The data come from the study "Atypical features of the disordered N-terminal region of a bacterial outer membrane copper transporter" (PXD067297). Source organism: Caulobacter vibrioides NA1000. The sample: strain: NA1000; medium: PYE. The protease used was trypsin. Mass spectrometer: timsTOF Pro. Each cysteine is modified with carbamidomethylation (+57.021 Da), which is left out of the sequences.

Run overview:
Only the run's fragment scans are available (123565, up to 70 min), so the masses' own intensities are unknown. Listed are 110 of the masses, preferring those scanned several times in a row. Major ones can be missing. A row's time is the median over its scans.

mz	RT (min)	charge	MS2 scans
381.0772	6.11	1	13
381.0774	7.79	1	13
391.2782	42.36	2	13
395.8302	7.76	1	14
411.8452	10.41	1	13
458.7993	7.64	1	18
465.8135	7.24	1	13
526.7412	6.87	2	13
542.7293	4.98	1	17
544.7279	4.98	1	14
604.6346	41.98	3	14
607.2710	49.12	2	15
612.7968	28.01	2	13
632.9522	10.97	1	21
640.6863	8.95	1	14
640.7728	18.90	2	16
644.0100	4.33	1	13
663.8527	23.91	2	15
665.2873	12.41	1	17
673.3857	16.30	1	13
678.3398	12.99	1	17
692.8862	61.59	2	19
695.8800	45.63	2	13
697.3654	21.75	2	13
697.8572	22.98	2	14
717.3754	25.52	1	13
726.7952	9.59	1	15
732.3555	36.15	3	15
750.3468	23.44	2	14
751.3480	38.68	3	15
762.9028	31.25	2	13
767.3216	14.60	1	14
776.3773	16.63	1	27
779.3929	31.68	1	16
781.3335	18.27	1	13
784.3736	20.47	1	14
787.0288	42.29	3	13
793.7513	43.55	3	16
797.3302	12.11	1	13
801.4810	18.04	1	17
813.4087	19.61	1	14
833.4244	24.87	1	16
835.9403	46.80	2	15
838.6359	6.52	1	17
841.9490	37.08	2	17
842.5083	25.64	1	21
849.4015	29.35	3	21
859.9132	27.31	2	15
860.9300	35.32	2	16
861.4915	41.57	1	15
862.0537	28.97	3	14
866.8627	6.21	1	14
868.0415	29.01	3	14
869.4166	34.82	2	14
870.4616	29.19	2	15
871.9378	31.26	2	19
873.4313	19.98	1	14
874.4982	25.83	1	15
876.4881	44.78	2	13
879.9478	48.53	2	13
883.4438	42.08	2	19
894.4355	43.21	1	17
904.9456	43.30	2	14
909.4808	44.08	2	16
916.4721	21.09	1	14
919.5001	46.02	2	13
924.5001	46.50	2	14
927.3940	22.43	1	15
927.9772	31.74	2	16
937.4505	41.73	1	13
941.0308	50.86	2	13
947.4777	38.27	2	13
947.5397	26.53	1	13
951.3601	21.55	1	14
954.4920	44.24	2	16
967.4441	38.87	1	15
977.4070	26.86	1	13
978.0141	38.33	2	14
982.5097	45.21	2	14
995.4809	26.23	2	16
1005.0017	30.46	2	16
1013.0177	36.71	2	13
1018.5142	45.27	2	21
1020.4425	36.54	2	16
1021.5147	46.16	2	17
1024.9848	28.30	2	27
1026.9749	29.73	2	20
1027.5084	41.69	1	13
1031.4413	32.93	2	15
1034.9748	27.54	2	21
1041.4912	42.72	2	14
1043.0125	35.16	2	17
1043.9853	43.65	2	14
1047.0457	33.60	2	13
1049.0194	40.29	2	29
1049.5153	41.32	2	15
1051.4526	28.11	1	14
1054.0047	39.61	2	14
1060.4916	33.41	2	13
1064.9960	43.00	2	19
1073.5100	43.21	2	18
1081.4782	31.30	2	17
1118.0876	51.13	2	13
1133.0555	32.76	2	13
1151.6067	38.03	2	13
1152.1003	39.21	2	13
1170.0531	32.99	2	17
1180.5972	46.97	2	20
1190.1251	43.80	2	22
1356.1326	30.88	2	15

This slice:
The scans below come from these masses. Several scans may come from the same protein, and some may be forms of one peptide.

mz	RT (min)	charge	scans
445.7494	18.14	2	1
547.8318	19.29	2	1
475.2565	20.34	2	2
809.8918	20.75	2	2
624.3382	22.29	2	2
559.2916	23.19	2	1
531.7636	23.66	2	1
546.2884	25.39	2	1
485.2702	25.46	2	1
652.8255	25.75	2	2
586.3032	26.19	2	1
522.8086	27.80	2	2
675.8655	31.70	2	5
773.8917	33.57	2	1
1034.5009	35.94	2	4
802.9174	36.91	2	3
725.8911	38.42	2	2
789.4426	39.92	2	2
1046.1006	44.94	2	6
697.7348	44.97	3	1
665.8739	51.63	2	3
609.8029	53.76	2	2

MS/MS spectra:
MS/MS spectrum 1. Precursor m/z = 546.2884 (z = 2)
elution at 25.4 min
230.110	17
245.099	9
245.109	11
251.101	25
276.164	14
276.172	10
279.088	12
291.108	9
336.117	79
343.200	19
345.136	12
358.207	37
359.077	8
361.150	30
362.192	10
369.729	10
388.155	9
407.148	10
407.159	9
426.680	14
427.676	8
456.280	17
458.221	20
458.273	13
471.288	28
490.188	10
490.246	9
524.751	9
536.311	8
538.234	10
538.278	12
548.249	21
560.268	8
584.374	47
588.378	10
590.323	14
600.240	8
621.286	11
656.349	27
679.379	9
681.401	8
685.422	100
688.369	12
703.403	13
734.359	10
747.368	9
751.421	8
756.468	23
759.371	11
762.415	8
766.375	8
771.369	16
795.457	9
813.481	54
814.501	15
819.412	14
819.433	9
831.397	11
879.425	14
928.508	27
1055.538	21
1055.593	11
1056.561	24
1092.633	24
First choice: YDGATLIKPN
Reliability: confident
Next best: none found
From: Bifunctional protein HldE (hldE, Q9A2C5)
Fragment annotation: 230.110 is y2; 251.101 is a2; 336.117 is b3; 345.136 is DGAT internal; 358.207 is y3; 369.729 is y7-H2O^2; 407.159 is b4; 471.288 is y4; 490.188 is b5-H2O; 584.374 is y5; 621.286 is b6; 685.422 is y6; 734.359 is b7; 756.468 is y7; 795.457 is y8-H2O; 813.481 is y8; 928.508 is y9

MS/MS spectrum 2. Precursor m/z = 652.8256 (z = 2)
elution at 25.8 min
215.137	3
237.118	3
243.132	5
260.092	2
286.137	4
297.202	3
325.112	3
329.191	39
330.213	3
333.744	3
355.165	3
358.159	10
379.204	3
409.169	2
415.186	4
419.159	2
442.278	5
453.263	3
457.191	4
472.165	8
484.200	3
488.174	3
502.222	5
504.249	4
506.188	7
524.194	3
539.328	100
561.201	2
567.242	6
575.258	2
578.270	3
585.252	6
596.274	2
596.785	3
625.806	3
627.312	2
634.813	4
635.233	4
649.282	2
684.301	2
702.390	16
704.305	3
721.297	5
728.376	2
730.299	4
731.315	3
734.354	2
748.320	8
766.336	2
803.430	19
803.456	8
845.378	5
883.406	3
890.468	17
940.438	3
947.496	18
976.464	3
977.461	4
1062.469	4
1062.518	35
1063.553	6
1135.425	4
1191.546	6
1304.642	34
First choice: LEDGSTYPIPGR
Reliability: confident
Next best: none found
From: Periplasmic multidrug efflux lipoprotein (CCNA_00851, A0A0H3C5Q7)
Fragment annotation: 215.137 is a2; 243.132 is b2; 329.191 is y3; 358.159 is b3; 409.169 is GSTY internal; 415.186 is b4; 442.278 is y4; 484.200 is b5-H2O; 502.222 is b5; 539.328 is y5; 585.252 is b6-H2O; 596.274 is y11^2; 702.390 is y6; 748.320 is b7-H2O; 766.336 is b7; 803.430 is y7; 845.378 is b8-H2O; 890.468 is y8; 947.496 is y9; 976.464 is b9; 977.461 is b9+i; 1062.518 is y10; 1191.546 is y11; 1304.642 is precursor

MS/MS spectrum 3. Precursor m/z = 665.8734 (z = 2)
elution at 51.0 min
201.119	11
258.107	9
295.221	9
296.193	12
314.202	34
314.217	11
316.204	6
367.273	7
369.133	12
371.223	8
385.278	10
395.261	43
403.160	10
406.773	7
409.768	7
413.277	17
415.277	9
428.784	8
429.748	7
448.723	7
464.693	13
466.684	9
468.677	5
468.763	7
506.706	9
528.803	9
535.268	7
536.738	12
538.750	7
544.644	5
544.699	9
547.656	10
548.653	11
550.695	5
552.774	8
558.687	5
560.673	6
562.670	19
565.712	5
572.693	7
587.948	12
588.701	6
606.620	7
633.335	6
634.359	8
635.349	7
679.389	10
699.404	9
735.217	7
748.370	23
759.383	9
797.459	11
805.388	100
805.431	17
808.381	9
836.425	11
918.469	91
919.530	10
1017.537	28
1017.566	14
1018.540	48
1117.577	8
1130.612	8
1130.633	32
First choice: TVLVLGDVMLDR
Reliability: confident
Next best: none found
From: Bifunctional protein HldE (hldE, Q9A2C5)
Fragment annotation: 296.193 is b3-H2O; 314.202 is b3; 385.278 is a4; 395.261 is b4-H2O; 413.277 is b4; 633.335 is y5; 748.370 is y6; 805.388 is y7; 918.469 is y8; 1017.537 is y9; 1130.633 is y10

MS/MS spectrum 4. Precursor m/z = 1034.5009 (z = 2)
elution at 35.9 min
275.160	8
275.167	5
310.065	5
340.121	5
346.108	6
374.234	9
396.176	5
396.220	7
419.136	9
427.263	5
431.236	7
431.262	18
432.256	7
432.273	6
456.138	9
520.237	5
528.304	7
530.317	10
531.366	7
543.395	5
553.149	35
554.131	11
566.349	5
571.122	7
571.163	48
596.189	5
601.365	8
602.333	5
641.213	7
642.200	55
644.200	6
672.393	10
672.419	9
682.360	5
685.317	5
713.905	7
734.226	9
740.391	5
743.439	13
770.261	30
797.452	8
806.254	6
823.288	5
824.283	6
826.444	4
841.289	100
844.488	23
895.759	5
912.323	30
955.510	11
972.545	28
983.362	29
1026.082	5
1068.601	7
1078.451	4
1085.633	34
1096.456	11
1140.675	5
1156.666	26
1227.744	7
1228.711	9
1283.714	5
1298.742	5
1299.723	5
First choice: [Gln->pyro-Glu]-QDNDDAQAAALQTAAAVGVQK
Reliability: confident
Next best: none found
From: Periplasmic multidrug efflux lipoprotein (CCNA_00851, A0A0H3C5Q7)
Fragment annotation: 275.167 is y2; 374.234 is y3; 431.262 is y4; 456.138 is b4; 553.149 is b5-H2O; 554.131 is b5-NH3; 571.163 is b5; 601.365 is y6; 642.200 is b6; 672.393 is y7; 713.905 is y15^2; 743.439 is y8; 770.261 is b7; 823.288 is b8-H2O; 824.283 is b8-NH3; 841.289 is b8; 844.488 is y9; 912.323 is b9; 955.510 is y10-NH3; 972.545 is y10; 983.362 is b10; 1068.601 is y11-NH3; 1078.451 is b11-H2O; 1085.633 is y11; 1096.456 is b11; 1156.666 is y12; 1298.742 is y14

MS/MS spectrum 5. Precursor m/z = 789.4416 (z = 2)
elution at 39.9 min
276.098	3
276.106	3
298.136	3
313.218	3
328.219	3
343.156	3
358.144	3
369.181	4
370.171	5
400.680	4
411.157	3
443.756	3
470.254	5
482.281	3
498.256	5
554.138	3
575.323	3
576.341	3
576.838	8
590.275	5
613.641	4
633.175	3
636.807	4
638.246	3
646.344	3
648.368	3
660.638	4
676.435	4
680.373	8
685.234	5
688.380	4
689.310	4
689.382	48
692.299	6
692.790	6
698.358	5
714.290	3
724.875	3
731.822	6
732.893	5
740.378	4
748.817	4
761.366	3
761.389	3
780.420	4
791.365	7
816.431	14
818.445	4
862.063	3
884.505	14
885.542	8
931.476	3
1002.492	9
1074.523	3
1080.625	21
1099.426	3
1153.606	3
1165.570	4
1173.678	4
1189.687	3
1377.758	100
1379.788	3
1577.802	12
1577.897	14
First choice: ISPEAPVPVIAVEKE
Reliability: confident
Next best: none found
From: Bifunctional protein HldE (hldE, Q9A2C5)
Fragment annotation: 298.136 is PEA internal; 498.256 is b5; 576.341 is y11^2; 680.373 is y13-H2O^2; 688.380 is y6; 689.382 is y13^2; 732.893 is y14^2; 884.505 is y8; 1080.625 is y10; 1173.678 is b12; 1377.758 is y13

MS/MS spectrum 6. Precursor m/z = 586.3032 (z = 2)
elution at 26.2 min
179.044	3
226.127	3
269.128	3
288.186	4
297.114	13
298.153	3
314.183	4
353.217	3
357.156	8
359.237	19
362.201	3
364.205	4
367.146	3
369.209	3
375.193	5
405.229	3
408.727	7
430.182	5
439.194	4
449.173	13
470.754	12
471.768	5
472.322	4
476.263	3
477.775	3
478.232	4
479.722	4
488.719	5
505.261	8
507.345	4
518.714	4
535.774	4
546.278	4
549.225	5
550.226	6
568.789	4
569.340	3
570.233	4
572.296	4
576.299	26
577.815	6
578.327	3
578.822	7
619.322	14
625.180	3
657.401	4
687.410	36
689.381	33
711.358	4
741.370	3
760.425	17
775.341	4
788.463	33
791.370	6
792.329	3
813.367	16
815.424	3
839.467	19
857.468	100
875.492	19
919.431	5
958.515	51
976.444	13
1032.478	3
First choice: [Gln->pyro-Glu]-QGQSTTNLIAR
Reliability: probable
Next best: none found
From: Bifunctional protein HldE (hldE, Q9A2C5)
Fragment annotation: 297.114 is b3; 359.237 is y3; 472.322 is y4; 569.340 is y5-NH3; 687.410 is y6; 788.463 is y7; 813.367 is b8; 857.468 is y8-H2O; 875.492 is y8

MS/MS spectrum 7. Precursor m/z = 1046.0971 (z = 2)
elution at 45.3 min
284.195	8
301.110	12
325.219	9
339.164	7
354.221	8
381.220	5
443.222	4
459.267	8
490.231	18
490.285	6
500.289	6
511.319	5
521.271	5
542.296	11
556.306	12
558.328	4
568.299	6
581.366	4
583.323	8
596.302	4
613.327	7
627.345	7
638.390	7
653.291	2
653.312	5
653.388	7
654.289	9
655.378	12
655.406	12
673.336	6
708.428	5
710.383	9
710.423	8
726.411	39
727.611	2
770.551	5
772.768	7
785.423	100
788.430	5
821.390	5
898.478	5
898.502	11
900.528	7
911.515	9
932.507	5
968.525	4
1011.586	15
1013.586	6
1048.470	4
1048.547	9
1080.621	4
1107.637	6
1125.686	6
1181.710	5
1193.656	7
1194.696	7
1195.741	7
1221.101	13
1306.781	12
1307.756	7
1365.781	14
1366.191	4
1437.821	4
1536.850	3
First choice: AVLSQGVAPSGILIPQTAVNR
Reliability: probable
Next best: none found
From: Periplasmic multidrug efflux lipoprotein (CCNA_00851, A0A0H3C5Q7)
Fragment annotation: 284.195 is b3; 459.267 is y4; 542.296 is y5-H2O; 556.306 is b6; 581.366 is PSGILI internal; 655.378 is b7; 726.411 is b8; 785.423 is y7; 898.502 is y8; 1011.586 is y9; 1080.621 is b12; 1107.637 is y10-NH3; 1181.710 is y11; 1306.781 is b14; 1365.781 is y13

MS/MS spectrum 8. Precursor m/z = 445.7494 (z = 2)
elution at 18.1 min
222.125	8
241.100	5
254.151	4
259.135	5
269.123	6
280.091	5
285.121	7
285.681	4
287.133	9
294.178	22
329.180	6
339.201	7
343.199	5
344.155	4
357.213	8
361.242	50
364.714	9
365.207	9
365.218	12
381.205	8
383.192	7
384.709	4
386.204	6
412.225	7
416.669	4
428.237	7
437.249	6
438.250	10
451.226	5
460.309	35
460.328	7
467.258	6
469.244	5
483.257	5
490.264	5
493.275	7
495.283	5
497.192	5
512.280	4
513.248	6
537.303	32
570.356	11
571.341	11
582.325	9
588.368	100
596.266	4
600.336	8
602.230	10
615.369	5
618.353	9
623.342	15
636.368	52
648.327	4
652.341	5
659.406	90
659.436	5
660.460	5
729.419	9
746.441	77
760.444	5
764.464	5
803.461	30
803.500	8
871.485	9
First choice: SGSAQVTLK
Reliability: confident
Next best: none found
From: Periplasmic multidrug efflux lipoprotein (CCNA_00851, A0A0H3C5Q7)
Fragment annotation: 269.123 is SAQ-H2O internal; 285.121 is b4-H2O; 285.681 is y5-H2O^2; 287.133 is SAQ internal; 329.180 is QVT internal; 344.155 is GSAQ internal; 361.242 is y3; 364.714 is y7-H2O^2; 365.207 is y7-NH3^2; 386.204 is SAQV internal; 460.309 is y4; 570.356 is y5-H2O; 571.341 is y5-NH3; 588.368 is y5; 659.406 is y6; 729.419 is y7-NH3; 746.441 is y7; 803.461 is y8

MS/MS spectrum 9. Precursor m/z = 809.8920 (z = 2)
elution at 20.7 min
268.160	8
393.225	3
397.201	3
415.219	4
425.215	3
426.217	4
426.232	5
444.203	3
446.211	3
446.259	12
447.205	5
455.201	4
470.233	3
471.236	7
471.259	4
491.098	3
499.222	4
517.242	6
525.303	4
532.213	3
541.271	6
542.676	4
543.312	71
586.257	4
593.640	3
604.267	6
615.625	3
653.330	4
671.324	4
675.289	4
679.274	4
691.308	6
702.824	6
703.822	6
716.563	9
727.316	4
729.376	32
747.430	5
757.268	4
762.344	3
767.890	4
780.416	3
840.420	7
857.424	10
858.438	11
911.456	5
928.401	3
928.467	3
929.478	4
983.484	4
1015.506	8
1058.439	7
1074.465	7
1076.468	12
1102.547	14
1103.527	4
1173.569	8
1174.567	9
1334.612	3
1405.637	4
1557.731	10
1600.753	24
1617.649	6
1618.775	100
First choice: LTACASSAQGEPGEIK
Reliability: confident
Next best: none found
From: Bifunctional protein HldE (hldE, Q9A2C5)
Fragment annotation: 446.211 is b4; 446.259 is y4; 517.242 is b5; 525.303 is y5-H2O; 543.312 is y5; 586.257 is b6-H2O; 604.267 is b6; 691.308 is b7; 702.824 is y14^2; 729.376 is y7; 762.344 is b8; 840.420 is y8-NH3; 857.424 is y8; 911.456 is y9-NH3; 928.467 is y9; 1015.506 is y10; 1058.439 is b11-H2O; 1076.468 is b11; 1102.547 is y11; 1173.569 is y12; 1174.567 is y12+i; 1618.775 is precursor

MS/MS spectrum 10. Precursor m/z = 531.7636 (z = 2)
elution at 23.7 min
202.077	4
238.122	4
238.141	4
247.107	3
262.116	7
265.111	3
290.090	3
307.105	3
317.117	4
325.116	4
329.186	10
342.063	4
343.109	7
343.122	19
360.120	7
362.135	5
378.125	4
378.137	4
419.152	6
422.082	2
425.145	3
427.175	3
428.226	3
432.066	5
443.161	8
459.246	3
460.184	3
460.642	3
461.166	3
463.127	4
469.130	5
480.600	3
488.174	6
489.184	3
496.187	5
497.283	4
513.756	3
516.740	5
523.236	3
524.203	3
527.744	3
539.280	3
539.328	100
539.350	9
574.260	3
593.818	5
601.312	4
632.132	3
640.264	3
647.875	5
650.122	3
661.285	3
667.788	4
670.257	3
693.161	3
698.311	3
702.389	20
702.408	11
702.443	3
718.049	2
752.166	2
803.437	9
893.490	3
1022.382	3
Compared with scan 2, the neutral mass is about 242.12 Da lighter. The peaks in common include that scan's y5, y6 and y7. Shifted by that mass: scan 2's b7 to 524.203 (b5 here).
First choice: DGSTYPIPGR
Reliability: possible
Next best: none found
From: Periplasmic multidrug efflux lipoprotein (CCNA_00851, A0A0H3C5Q7), if the peptide is right
Fragment annotation: 343.122 is b4-H2O; 524.203 is b5; 539.328 is y5; 702.389 is y6; 803.437 is y7

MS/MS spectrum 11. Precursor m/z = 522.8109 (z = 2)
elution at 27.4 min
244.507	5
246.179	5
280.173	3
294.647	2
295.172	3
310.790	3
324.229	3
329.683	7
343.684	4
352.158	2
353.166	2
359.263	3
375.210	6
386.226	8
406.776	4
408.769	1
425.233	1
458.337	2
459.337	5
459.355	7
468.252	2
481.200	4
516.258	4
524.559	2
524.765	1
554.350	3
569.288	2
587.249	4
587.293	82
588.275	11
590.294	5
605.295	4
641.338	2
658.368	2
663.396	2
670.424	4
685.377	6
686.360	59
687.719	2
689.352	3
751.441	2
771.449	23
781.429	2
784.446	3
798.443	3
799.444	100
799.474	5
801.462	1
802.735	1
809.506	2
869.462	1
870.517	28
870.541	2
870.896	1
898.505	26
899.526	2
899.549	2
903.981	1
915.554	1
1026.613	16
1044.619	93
First choice: AFRPDVLVK
Reliability: confident
Next best: none found
From: Bifunctional protein HldE (hldE, Q9A2C5)
Fragment annotation: 246.179 is y2; 343.684 is b6^2; 359.263 is y3; 375.210 is b3; 458.337 is y4; 468.252 is RPDV internal; 516.258 is FRPD internal; 569.288 is b5-H2O; 587.293 is b5; 658.368 is a6; 670.424 is y6; 686.360 is b6; 771.449 is a7; 781.429 is b7-H2O; 799.444 is b7; 870.517 is a8; 898.505 is b8; 1044.619 is precursor

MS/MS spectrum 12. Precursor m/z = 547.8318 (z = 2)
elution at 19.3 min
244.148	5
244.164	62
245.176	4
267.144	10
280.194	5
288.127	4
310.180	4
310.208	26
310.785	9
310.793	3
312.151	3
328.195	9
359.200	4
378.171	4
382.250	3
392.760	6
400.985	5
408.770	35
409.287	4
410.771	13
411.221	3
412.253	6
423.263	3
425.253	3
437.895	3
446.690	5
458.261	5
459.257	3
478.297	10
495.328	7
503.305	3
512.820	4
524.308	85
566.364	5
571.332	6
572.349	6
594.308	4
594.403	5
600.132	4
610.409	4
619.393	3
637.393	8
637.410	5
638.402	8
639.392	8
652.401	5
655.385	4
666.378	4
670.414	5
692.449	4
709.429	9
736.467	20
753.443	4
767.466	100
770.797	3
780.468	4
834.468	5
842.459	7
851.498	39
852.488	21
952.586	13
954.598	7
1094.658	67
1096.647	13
First choice: AAGKPVIVDPK
Reliability: confident
Next best: none found
From: Bifunctional protein HldE (hldE, Q9A2C5)
Fragment annotation: 244.164 is y2; 328.195 is b4; 425.253 is b5; 458.261 is y4; 503.305 is y10-H2O^2; 524.308 is PVIVD internal; 619.393 is b7-H2O; 637.410 is b7; 652.401 is y6-H2O; 670.414 is y6; 736.467 is b8; 767.466 is y7; 834.468 is b9-NH3; 851.498 is b9; 952.586 is y9; 1094.658 is precursor

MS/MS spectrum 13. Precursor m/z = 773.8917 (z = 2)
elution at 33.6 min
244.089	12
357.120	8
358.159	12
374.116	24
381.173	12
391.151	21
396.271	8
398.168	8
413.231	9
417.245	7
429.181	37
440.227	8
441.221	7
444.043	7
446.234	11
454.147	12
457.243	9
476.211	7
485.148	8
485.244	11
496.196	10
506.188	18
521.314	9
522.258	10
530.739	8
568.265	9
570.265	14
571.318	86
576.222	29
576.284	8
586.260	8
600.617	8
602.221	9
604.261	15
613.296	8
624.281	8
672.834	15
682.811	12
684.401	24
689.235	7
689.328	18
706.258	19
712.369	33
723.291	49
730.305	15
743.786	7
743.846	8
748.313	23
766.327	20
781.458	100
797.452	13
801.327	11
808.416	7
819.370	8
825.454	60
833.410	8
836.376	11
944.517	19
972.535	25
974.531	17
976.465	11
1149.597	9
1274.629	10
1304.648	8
Compared with scan 2, this peptide measures about 242.13 Da heavier. Shared peaks include scan 2's b3, b7 and b9. Shifted by that mass: that scan's y3 to 571.318 (y5 here), y4 to 684.401 (y6 here), y5 to 781.458 (y7 here), y6 to 944.517 (y8 here), y10 to 1304.648 (y12 here).
First choice: LEDGSTYPIPGRLE
Reliability: confident
Next best: none found
From: Periplasmic multidrug efflux lipoprotein (CCNA_00851, A0A0H3C5Q7)
Fragment annotation: 358.159 is b3; 417.245 is y3; 457.243 is y4-NH3; 571.318 is y5; 684.401 is y6; 748.313 is b7-H2O; 766.327 is b7; 781.458 is y7; 944.517 is y8; 976.465 is b9; 1304.648 is y12

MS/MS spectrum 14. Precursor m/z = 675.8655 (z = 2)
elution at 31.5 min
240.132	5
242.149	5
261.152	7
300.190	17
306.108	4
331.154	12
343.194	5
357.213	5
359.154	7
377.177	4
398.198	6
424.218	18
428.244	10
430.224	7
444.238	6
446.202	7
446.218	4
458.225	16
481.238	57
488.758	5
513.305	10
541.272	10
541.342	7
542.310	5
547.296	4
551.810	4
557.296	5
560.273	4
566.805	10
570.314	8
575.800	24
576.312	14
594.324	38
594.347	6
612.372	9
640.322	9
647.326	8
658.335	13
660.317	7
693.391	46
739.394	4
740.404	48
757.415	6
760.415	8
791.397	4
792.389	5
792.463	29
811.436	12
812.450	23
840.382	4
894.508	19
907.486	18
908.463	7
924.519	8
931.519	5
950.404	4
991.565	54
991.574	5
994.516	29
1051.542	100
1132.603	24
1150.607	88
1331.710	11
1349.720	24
First choice: TVVGSDVVLGYGGK
Reliability: confident
Next best: none found
From: Bifunctional protein HldE (hldE, Q9A2C5)
Fragment annotation: 261.152 is y3; 300.190 is b3; 343.194 is VVGS internal; 357.213 is b4; 359.154 is VGSD internal; 424.218 is y4; 444.238 is b5; 481.238 is y5; 488.758 is y10-H2O^2; 566.805 is y12-H2O^2; 575.800 is y12^2; 594.324 is y6; 640.322 is b7-H2O; 658.335 is b7; 693.391 is y7; 739.394 is b8-H2O; 757.415 is b8; 792.463 is y8; 907.486 is y9; 994.516 is y10; 1051.542 is y11; 1132.603 is y12-H2O; 1150.607 is y12

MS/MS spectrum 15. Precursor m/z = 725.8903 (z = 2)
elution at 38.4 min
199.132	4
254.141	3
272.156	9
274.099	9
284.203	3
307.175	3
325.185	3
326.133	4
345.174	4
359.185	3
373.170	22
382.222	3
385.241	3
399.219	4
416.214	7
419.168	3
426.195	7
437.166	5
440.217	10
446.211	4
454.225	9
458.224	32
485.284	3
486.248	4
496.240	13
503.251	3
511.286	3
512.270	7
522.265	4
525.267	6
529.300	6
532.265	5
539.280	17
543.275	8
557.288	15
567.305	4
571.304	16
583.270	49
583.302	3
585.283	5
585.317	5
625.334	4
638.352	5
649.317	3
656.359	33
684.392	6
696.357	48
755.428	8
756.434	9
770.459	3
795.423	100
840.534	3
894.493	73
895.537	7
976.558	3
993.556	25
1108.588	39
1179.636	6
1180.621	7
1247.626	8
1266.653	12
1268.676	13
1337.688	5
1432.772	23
First choice: LASADVVVLSDYAK
Reliability: confident
Next best: none found
From: Bifunctional protein HldE (hldE, Q9A2C5)
Fragment annotation: 272.156 is b3; 325.185 is b4-H2O; 373.170 is SADV internal; 437.166 is SDYA internal; 440.217 is b5-H2O; 458.224 is b5; 496.240 is y4; 529.300 is a6; 539.280 is b6-H2O; 557.288 is b6; 583.270 is y5; 638.352 is b7-H2O; 656.359 is b7; 696.357 is y6; 755.428 is b8; 795.423 is y7; 894.493 is y8; 993.556 is y9; 1108.588 is y10; 1179.636 is y11; 1266.653 is y12; 1337.688 is y13

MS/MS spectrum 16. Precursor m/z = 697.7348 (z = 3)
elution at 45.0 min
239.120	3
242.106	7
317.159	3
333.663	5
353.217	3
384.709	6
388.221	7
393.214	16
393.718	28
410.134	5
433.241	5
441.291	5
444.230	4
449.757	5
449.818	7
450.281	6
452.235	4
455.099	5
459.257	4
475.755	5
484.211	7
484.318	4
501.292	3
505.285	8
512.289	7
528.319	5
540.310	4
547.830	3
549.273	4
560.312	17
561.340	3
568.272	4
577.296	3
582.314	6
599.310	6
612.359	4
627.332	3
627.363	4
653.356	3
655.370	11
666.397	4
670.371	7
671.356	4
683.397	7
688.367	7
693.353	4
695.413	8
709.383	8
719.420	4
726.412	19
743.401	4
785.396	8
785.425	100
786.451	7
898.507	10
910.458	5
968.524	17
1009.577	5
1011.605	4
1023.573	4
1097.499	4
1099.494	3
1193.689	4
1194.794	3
Same neutral mass as scan 7, at another charge and at about the same time. Shared peaks include that scan's b7, b8, y7, y8 and y9.
First choice: AVLSQGVAPSGILIPQTAVNR
Reliability: probable
Next best: none found
From: Periplasmic multidrug efflux lipoprotein (CCNA_00851, A0A0H3C5Q7)
Fragment annotation: 353.217 is b4-H2O; 384.709 is y7-NH3^2; 393.214 is y7^2; 449.757 is y8^2; 560.312 is y5; 655.370 is b7; 670.371 is y6-H2O; 671.356 is y6-NH3; 683.397 is y13^2; 688.367 is y6; 709.383 is b8-NH3; 726.412 is b8; 785.425 is y7; 898.507 is y8; 1011.605 is y9; 1193.689 is b13

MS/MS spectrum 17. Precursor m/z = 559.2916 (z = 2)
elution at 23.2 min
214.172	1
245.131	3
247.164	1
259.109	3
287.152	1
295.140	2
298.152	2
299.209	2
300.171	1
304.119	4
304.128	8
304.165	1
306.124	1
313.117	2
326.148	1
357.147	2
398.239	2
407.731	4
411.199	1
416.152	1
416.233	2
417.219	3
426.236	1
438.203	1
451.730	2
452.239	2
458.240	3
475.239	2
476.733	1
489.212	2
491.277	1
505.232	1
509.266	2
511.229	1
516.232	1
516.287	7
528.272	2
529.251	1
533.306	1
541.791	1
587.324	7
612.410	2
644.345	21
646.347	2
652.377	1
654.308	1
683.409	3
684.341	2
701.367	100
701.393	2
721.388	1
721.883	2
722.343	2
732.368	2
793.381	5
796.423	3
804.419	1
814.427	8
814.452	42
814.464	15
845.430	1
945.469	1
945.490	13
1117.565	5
First choice: TAMLGGAGNVAR
Reliability: confident
Next best: none found
From: Bifunctional protein HldE (hldE, Q9A2C5)
Fragment annotation: 245.131 is ML internal; 304.128 is b3; 407.731 is y9^2; 417.219 is b4; 516.287 is y5; 587.324 is y6; 644.345 is y7; 684.341 is y8-NH3; 701.367 is y8; 814.452 is y9; 945.490 is y10

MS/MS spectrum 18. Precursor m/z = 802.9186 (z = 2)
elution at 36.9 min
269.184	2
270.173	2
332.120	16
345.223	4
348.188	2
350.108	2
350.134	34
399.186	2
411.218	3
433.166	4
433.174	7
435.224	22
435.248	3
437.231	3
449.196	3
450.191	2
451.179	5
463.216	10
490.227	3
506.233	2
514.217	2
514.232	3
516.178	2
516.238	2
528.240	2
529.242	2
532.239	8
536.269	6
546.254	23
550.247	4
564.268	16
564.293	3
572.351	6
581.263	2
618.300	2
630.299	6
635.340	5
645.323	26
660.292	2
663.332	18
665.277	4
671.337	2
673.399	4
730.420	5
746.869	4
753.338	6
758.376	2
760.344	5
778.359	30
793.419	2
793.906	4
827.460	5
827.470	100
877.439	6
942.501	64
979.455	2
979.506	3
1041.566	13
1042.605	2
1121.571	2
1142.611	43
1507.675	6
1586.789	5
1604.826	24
First choice: FSDITVDPGTGAVGLR
Reliability: confident
Next best: none found
From: Periplasmic multidrug efflux lipoprotein (CCNA_00851, A0A0H3C5Q7)
Fragment annotation: 332.120 is b3-H2O; 345.223 is y3; 350.134 is b3; 435.224 is a4; 463.216 is b4; 536.269 is a5; 546.254 is b5-H2O; 564.268 is b5; 572.351 is y6; 635.340 is a6; 645.323 is b6-H2O; 663.332 is b6; 673.399 is y7; 730.420 is y8; 760.344 is b7-H2O; 778.359 is b7; 793.906 is precursor-H2O^2; 827.470 is y9; 942.501 is y10; 1041.566 is y11; 1142.611 is y12; 1604.826 is precursor

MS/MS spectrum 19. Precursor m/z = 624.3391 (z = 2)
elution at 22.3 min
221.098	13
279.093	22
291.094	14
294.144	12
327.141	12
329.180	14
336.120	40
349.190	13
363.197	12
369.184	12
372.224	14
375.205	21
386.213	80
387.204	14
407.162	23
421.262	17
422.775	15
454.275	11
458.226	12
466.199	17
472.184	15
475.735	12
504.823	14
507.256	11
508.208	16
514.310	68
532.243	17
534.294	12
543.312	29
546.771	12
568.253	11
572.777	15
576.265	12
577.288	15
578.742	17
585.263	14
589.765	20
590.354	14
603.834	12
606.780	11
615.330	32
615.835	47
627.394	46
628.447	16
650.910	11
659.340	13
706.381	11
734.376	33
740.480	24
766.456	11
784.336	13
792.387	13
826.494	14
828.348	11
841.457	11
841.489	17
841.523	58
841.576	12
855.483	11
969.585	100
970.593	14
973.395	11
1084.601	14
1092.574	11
Relative to scan 1, this peptide measures about 156.10 Da heavier. The peaks in common include scan 1's b3, b4 and b7. Shifted by that mass: scan 1's y2 to 386.213 (y3 here), y3 to 514.310 (y4 here), y4 to 627.394 (y5 here), y5 to 740.480 (y6 here), y6 to 841.523 (y7 here).
First choice: YDGATLIKPNR
Reliability: confident
Next best: none found
From: Bifunctional protein HldE (hldE, Q9A2C5)
Fragment annotation: 279.093 is b2; 336.120 is b3; 369.184 is y3-NH3; 386.213 is y3; 407.162 is b4; 421.262 is y7^2; 508.208 is b5; 514.310 is y4; 534.294 is y10-NH3^2; 615.330 is precursor-H2O^2; 615.835 is precursor-NH3^2; 627.394 is y5; 706.381 is a7; 734.376 is b7; 740.480 is y6; 841.523 is y7; 969.585 is y9; 970.593 is y9+i; 1084.601 is y10

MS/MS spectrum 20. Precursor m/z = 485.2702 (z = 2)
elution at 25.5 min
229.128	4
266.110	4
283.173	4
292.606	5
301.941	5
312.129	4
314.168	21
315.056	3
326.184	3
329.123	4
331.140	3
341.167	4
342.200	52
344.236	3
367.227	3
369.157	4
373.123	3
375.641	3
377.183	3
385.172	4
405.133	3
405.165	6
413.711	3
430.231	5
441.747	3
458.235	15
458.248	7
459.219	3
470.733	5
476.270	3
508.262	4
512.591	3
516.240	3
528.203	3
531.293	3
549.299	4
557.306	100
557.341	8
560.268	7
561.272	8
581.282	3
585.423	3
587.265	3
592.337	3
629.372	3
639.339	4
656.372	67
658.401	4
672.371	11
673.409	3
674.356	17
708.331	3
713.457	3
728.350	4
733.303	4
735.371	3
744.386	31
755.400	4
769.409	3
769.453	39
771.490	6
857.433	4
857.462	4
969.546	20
First choice: AELVVDPAR
Reliability: confident
Next best: none found
From: Bifunctional protein HldE (hldE, Q9A2C5)
Fragment annotation: 229.128 is y2-NH3; 314.168 is b3; 326.184 is y3-NH3; 342.200 is ELV internal; 458.235 is y4; 476.270 is precursor-H2O^2; 557.306 is y5; 639.339 is y6-NH3; 656.372 is y6; 769.453 is y7

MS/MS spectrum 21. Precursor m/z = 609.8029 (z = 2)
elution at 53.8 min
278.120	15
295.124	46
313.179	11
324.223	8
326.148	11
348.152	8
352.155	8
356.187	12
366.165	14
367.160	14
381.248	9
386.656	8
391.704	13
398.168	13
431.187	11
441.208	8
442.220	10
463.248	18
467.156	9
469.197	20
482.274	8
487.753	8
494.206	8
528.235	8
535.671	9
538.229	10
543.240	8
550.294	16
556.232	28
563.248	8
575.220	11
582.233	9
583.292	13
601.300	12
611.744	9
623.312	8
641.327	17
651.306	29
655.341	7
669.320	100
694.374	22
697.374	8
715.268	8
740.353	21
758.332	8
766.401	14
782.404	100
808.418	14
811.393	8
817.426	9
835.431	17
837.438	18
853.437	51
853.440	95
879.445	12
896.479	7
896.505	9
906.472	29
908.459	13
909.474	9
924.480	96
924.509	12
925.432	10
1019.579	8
First choice: SPGDGAALLAAFE
Reliability: probable
Next best: none found
From: Bifunctional protein HldE (hldE, Q9A2C5)
Fragment annotation: 295.124 is y2; 348.152 is y3-H2O; 366.165 is y3; 398.168 is PGDGA internal; 538.229 is b7-H2O; 550.294 is y5; 556.232 is b7; 601.300 is precursor-NH3^2; 641.327 is a8; 651.306 is b8-H2O; 669.320 is b8; 782.404 is b9; 835.431 is b10-H2O; 853.440 is b10; 896.479 is a11; 906.472 is b11-H2O; 924.480 is b11

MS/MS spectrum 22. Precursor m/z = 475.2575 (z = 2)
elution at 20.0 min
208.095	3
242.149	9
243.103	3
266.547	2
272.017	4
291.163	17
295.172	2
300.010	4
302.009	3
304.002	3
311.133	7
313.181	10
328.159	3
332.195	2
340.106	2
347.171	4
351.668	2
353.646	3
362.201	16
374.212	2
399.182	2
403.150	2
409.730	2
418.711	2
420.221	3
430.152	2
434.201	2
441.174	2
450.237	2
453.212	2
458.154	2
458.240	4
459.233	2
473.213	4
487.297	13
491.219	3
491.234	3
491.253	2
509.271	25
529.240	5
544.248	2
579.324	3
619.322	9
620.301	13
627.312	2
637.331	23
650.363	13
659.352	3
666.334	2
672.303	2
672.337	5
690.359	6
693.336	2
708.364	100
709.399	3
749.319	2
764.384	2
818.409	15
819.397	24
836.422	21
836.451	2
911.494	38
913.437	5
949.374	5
First choice: LQAQFASGK
Reliability: confident
Next best: none found
From: Periplasmic multidrug efflux lipoprotein (CCNA_00851, A0A0H3C5Q7)
Fragment annotation: 242.149 is b2; 291.163 is y3; 295.172 is b3-H2O; 328.159 is QAQ internal; 347.171 is AQF internal; 362.201 is y4; 418.711 is y8^2; 434.201 is QFAS internal; 491.253 is y5-H2O; 509.271 is y5; 619.322 is y6-H2O; 620.301 is y6-NH3; 637.331 is y6; 659.352 is b6; 690.359 is y7-H2O; 708.364 is y7; 818.409 is y8-H2O; 819.397 is y8-NH3; 836.422 is y8

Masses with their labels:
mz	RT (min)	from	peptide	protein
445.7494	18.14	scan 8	SGSAQVTLK	Periplasmic multidrug efflux lipoprotein (A0A0H3C5Q7)
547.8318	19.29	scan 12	AAGKPVIVDPK	hldE
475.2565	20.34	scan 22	LQAQFASGK	Periplasmic multidrug efflux lipoprotein (A0A0H3C5Q7)
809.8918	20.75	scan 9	LTACASSAQGEPGEIK	hldE
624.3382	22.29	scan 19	YDGATLIKPNR	hldE
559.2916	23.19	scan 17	TAMLGGAGNVAR	hldE
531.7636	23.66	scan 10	DGSTYPIPGR (uncertain)	Periplasmic multidrug efflux lipoprotein (A0A0H3C5Q7), if the peptide is right
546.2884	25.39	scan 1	YDGATLIKPN	hldE
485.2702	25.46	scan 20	AELVVDPAR	hldE
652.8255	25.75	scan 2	LEDGSTYPIPGR	Periplasmic multidrug efflux lipoprotein (A0A0H3C5Q7)
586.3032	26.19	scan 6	[Gln->pyro-Glu]-QGQSTTNLIAR	hldE
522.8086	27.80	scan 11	AFRPDVLVK	hldE
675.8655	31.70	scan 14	TVVGSDVVLGYGGK	hldE
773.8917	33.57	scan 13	LEDGSTYPIPGRLE	Periplasmic multidrug efflux lipoprotein (A0A0H3C5Q7)
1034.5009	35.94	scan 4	[Gln->pyro-Glu]-QDNDDAQAAALQTAAAVGVQK	Periplasmic multidrug efflux lipoprotein (A0A0H3C5Q7)
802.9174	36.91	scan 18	FSDITVDPGTGAVGLR	Periplasmic multidrug efflux lipoprotein (A0A0H3C5Q7)
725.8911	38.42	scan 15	LASADVVVLSDYAK	hldE
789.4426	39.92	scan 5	ISPEAPVPVIAVEKE	hldE
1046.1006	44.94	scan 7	AVLSQGVAPSGILIPQTAVNR	Periplasmic multidrug efflux lipoprotein (A0A0H3C5Q7)
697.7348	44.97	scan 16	AVLSQGVAPSGILIPQTAVNR	Periplasmic multidrug efflux lipoprotein (A0A0H3C5Q7)
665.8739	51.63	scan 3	TVLVLGDVMLDR	hldE
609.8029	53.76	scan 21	SPGDGAALLAAFE	hldE

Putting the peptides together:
- Scans 1, 3, 5, 6, 9, 11, 12, 14, 15, 17, 19, 20 and 21: 13 peptides of Bifunctional protein HldE (hldE, Q9A2C5). These scans cover residues 16-27, 36-62, 98-106, 130-142, 145-158, 175-185, 192-202, 316-331, 433-441, 449-462 and 470-480 of its 483 residues.
- Scans 2, 4, 7, 8, 13, 16, 18 and 22: 7 peptides of Periplasmic multidrug efflux lipoprotein (CCNA_00851, A0A0H3C5Q7). These scans cover residues 143-163, 228-236, 240-278 and 296-316 of its 388 residues. Scan 10 may belong here too.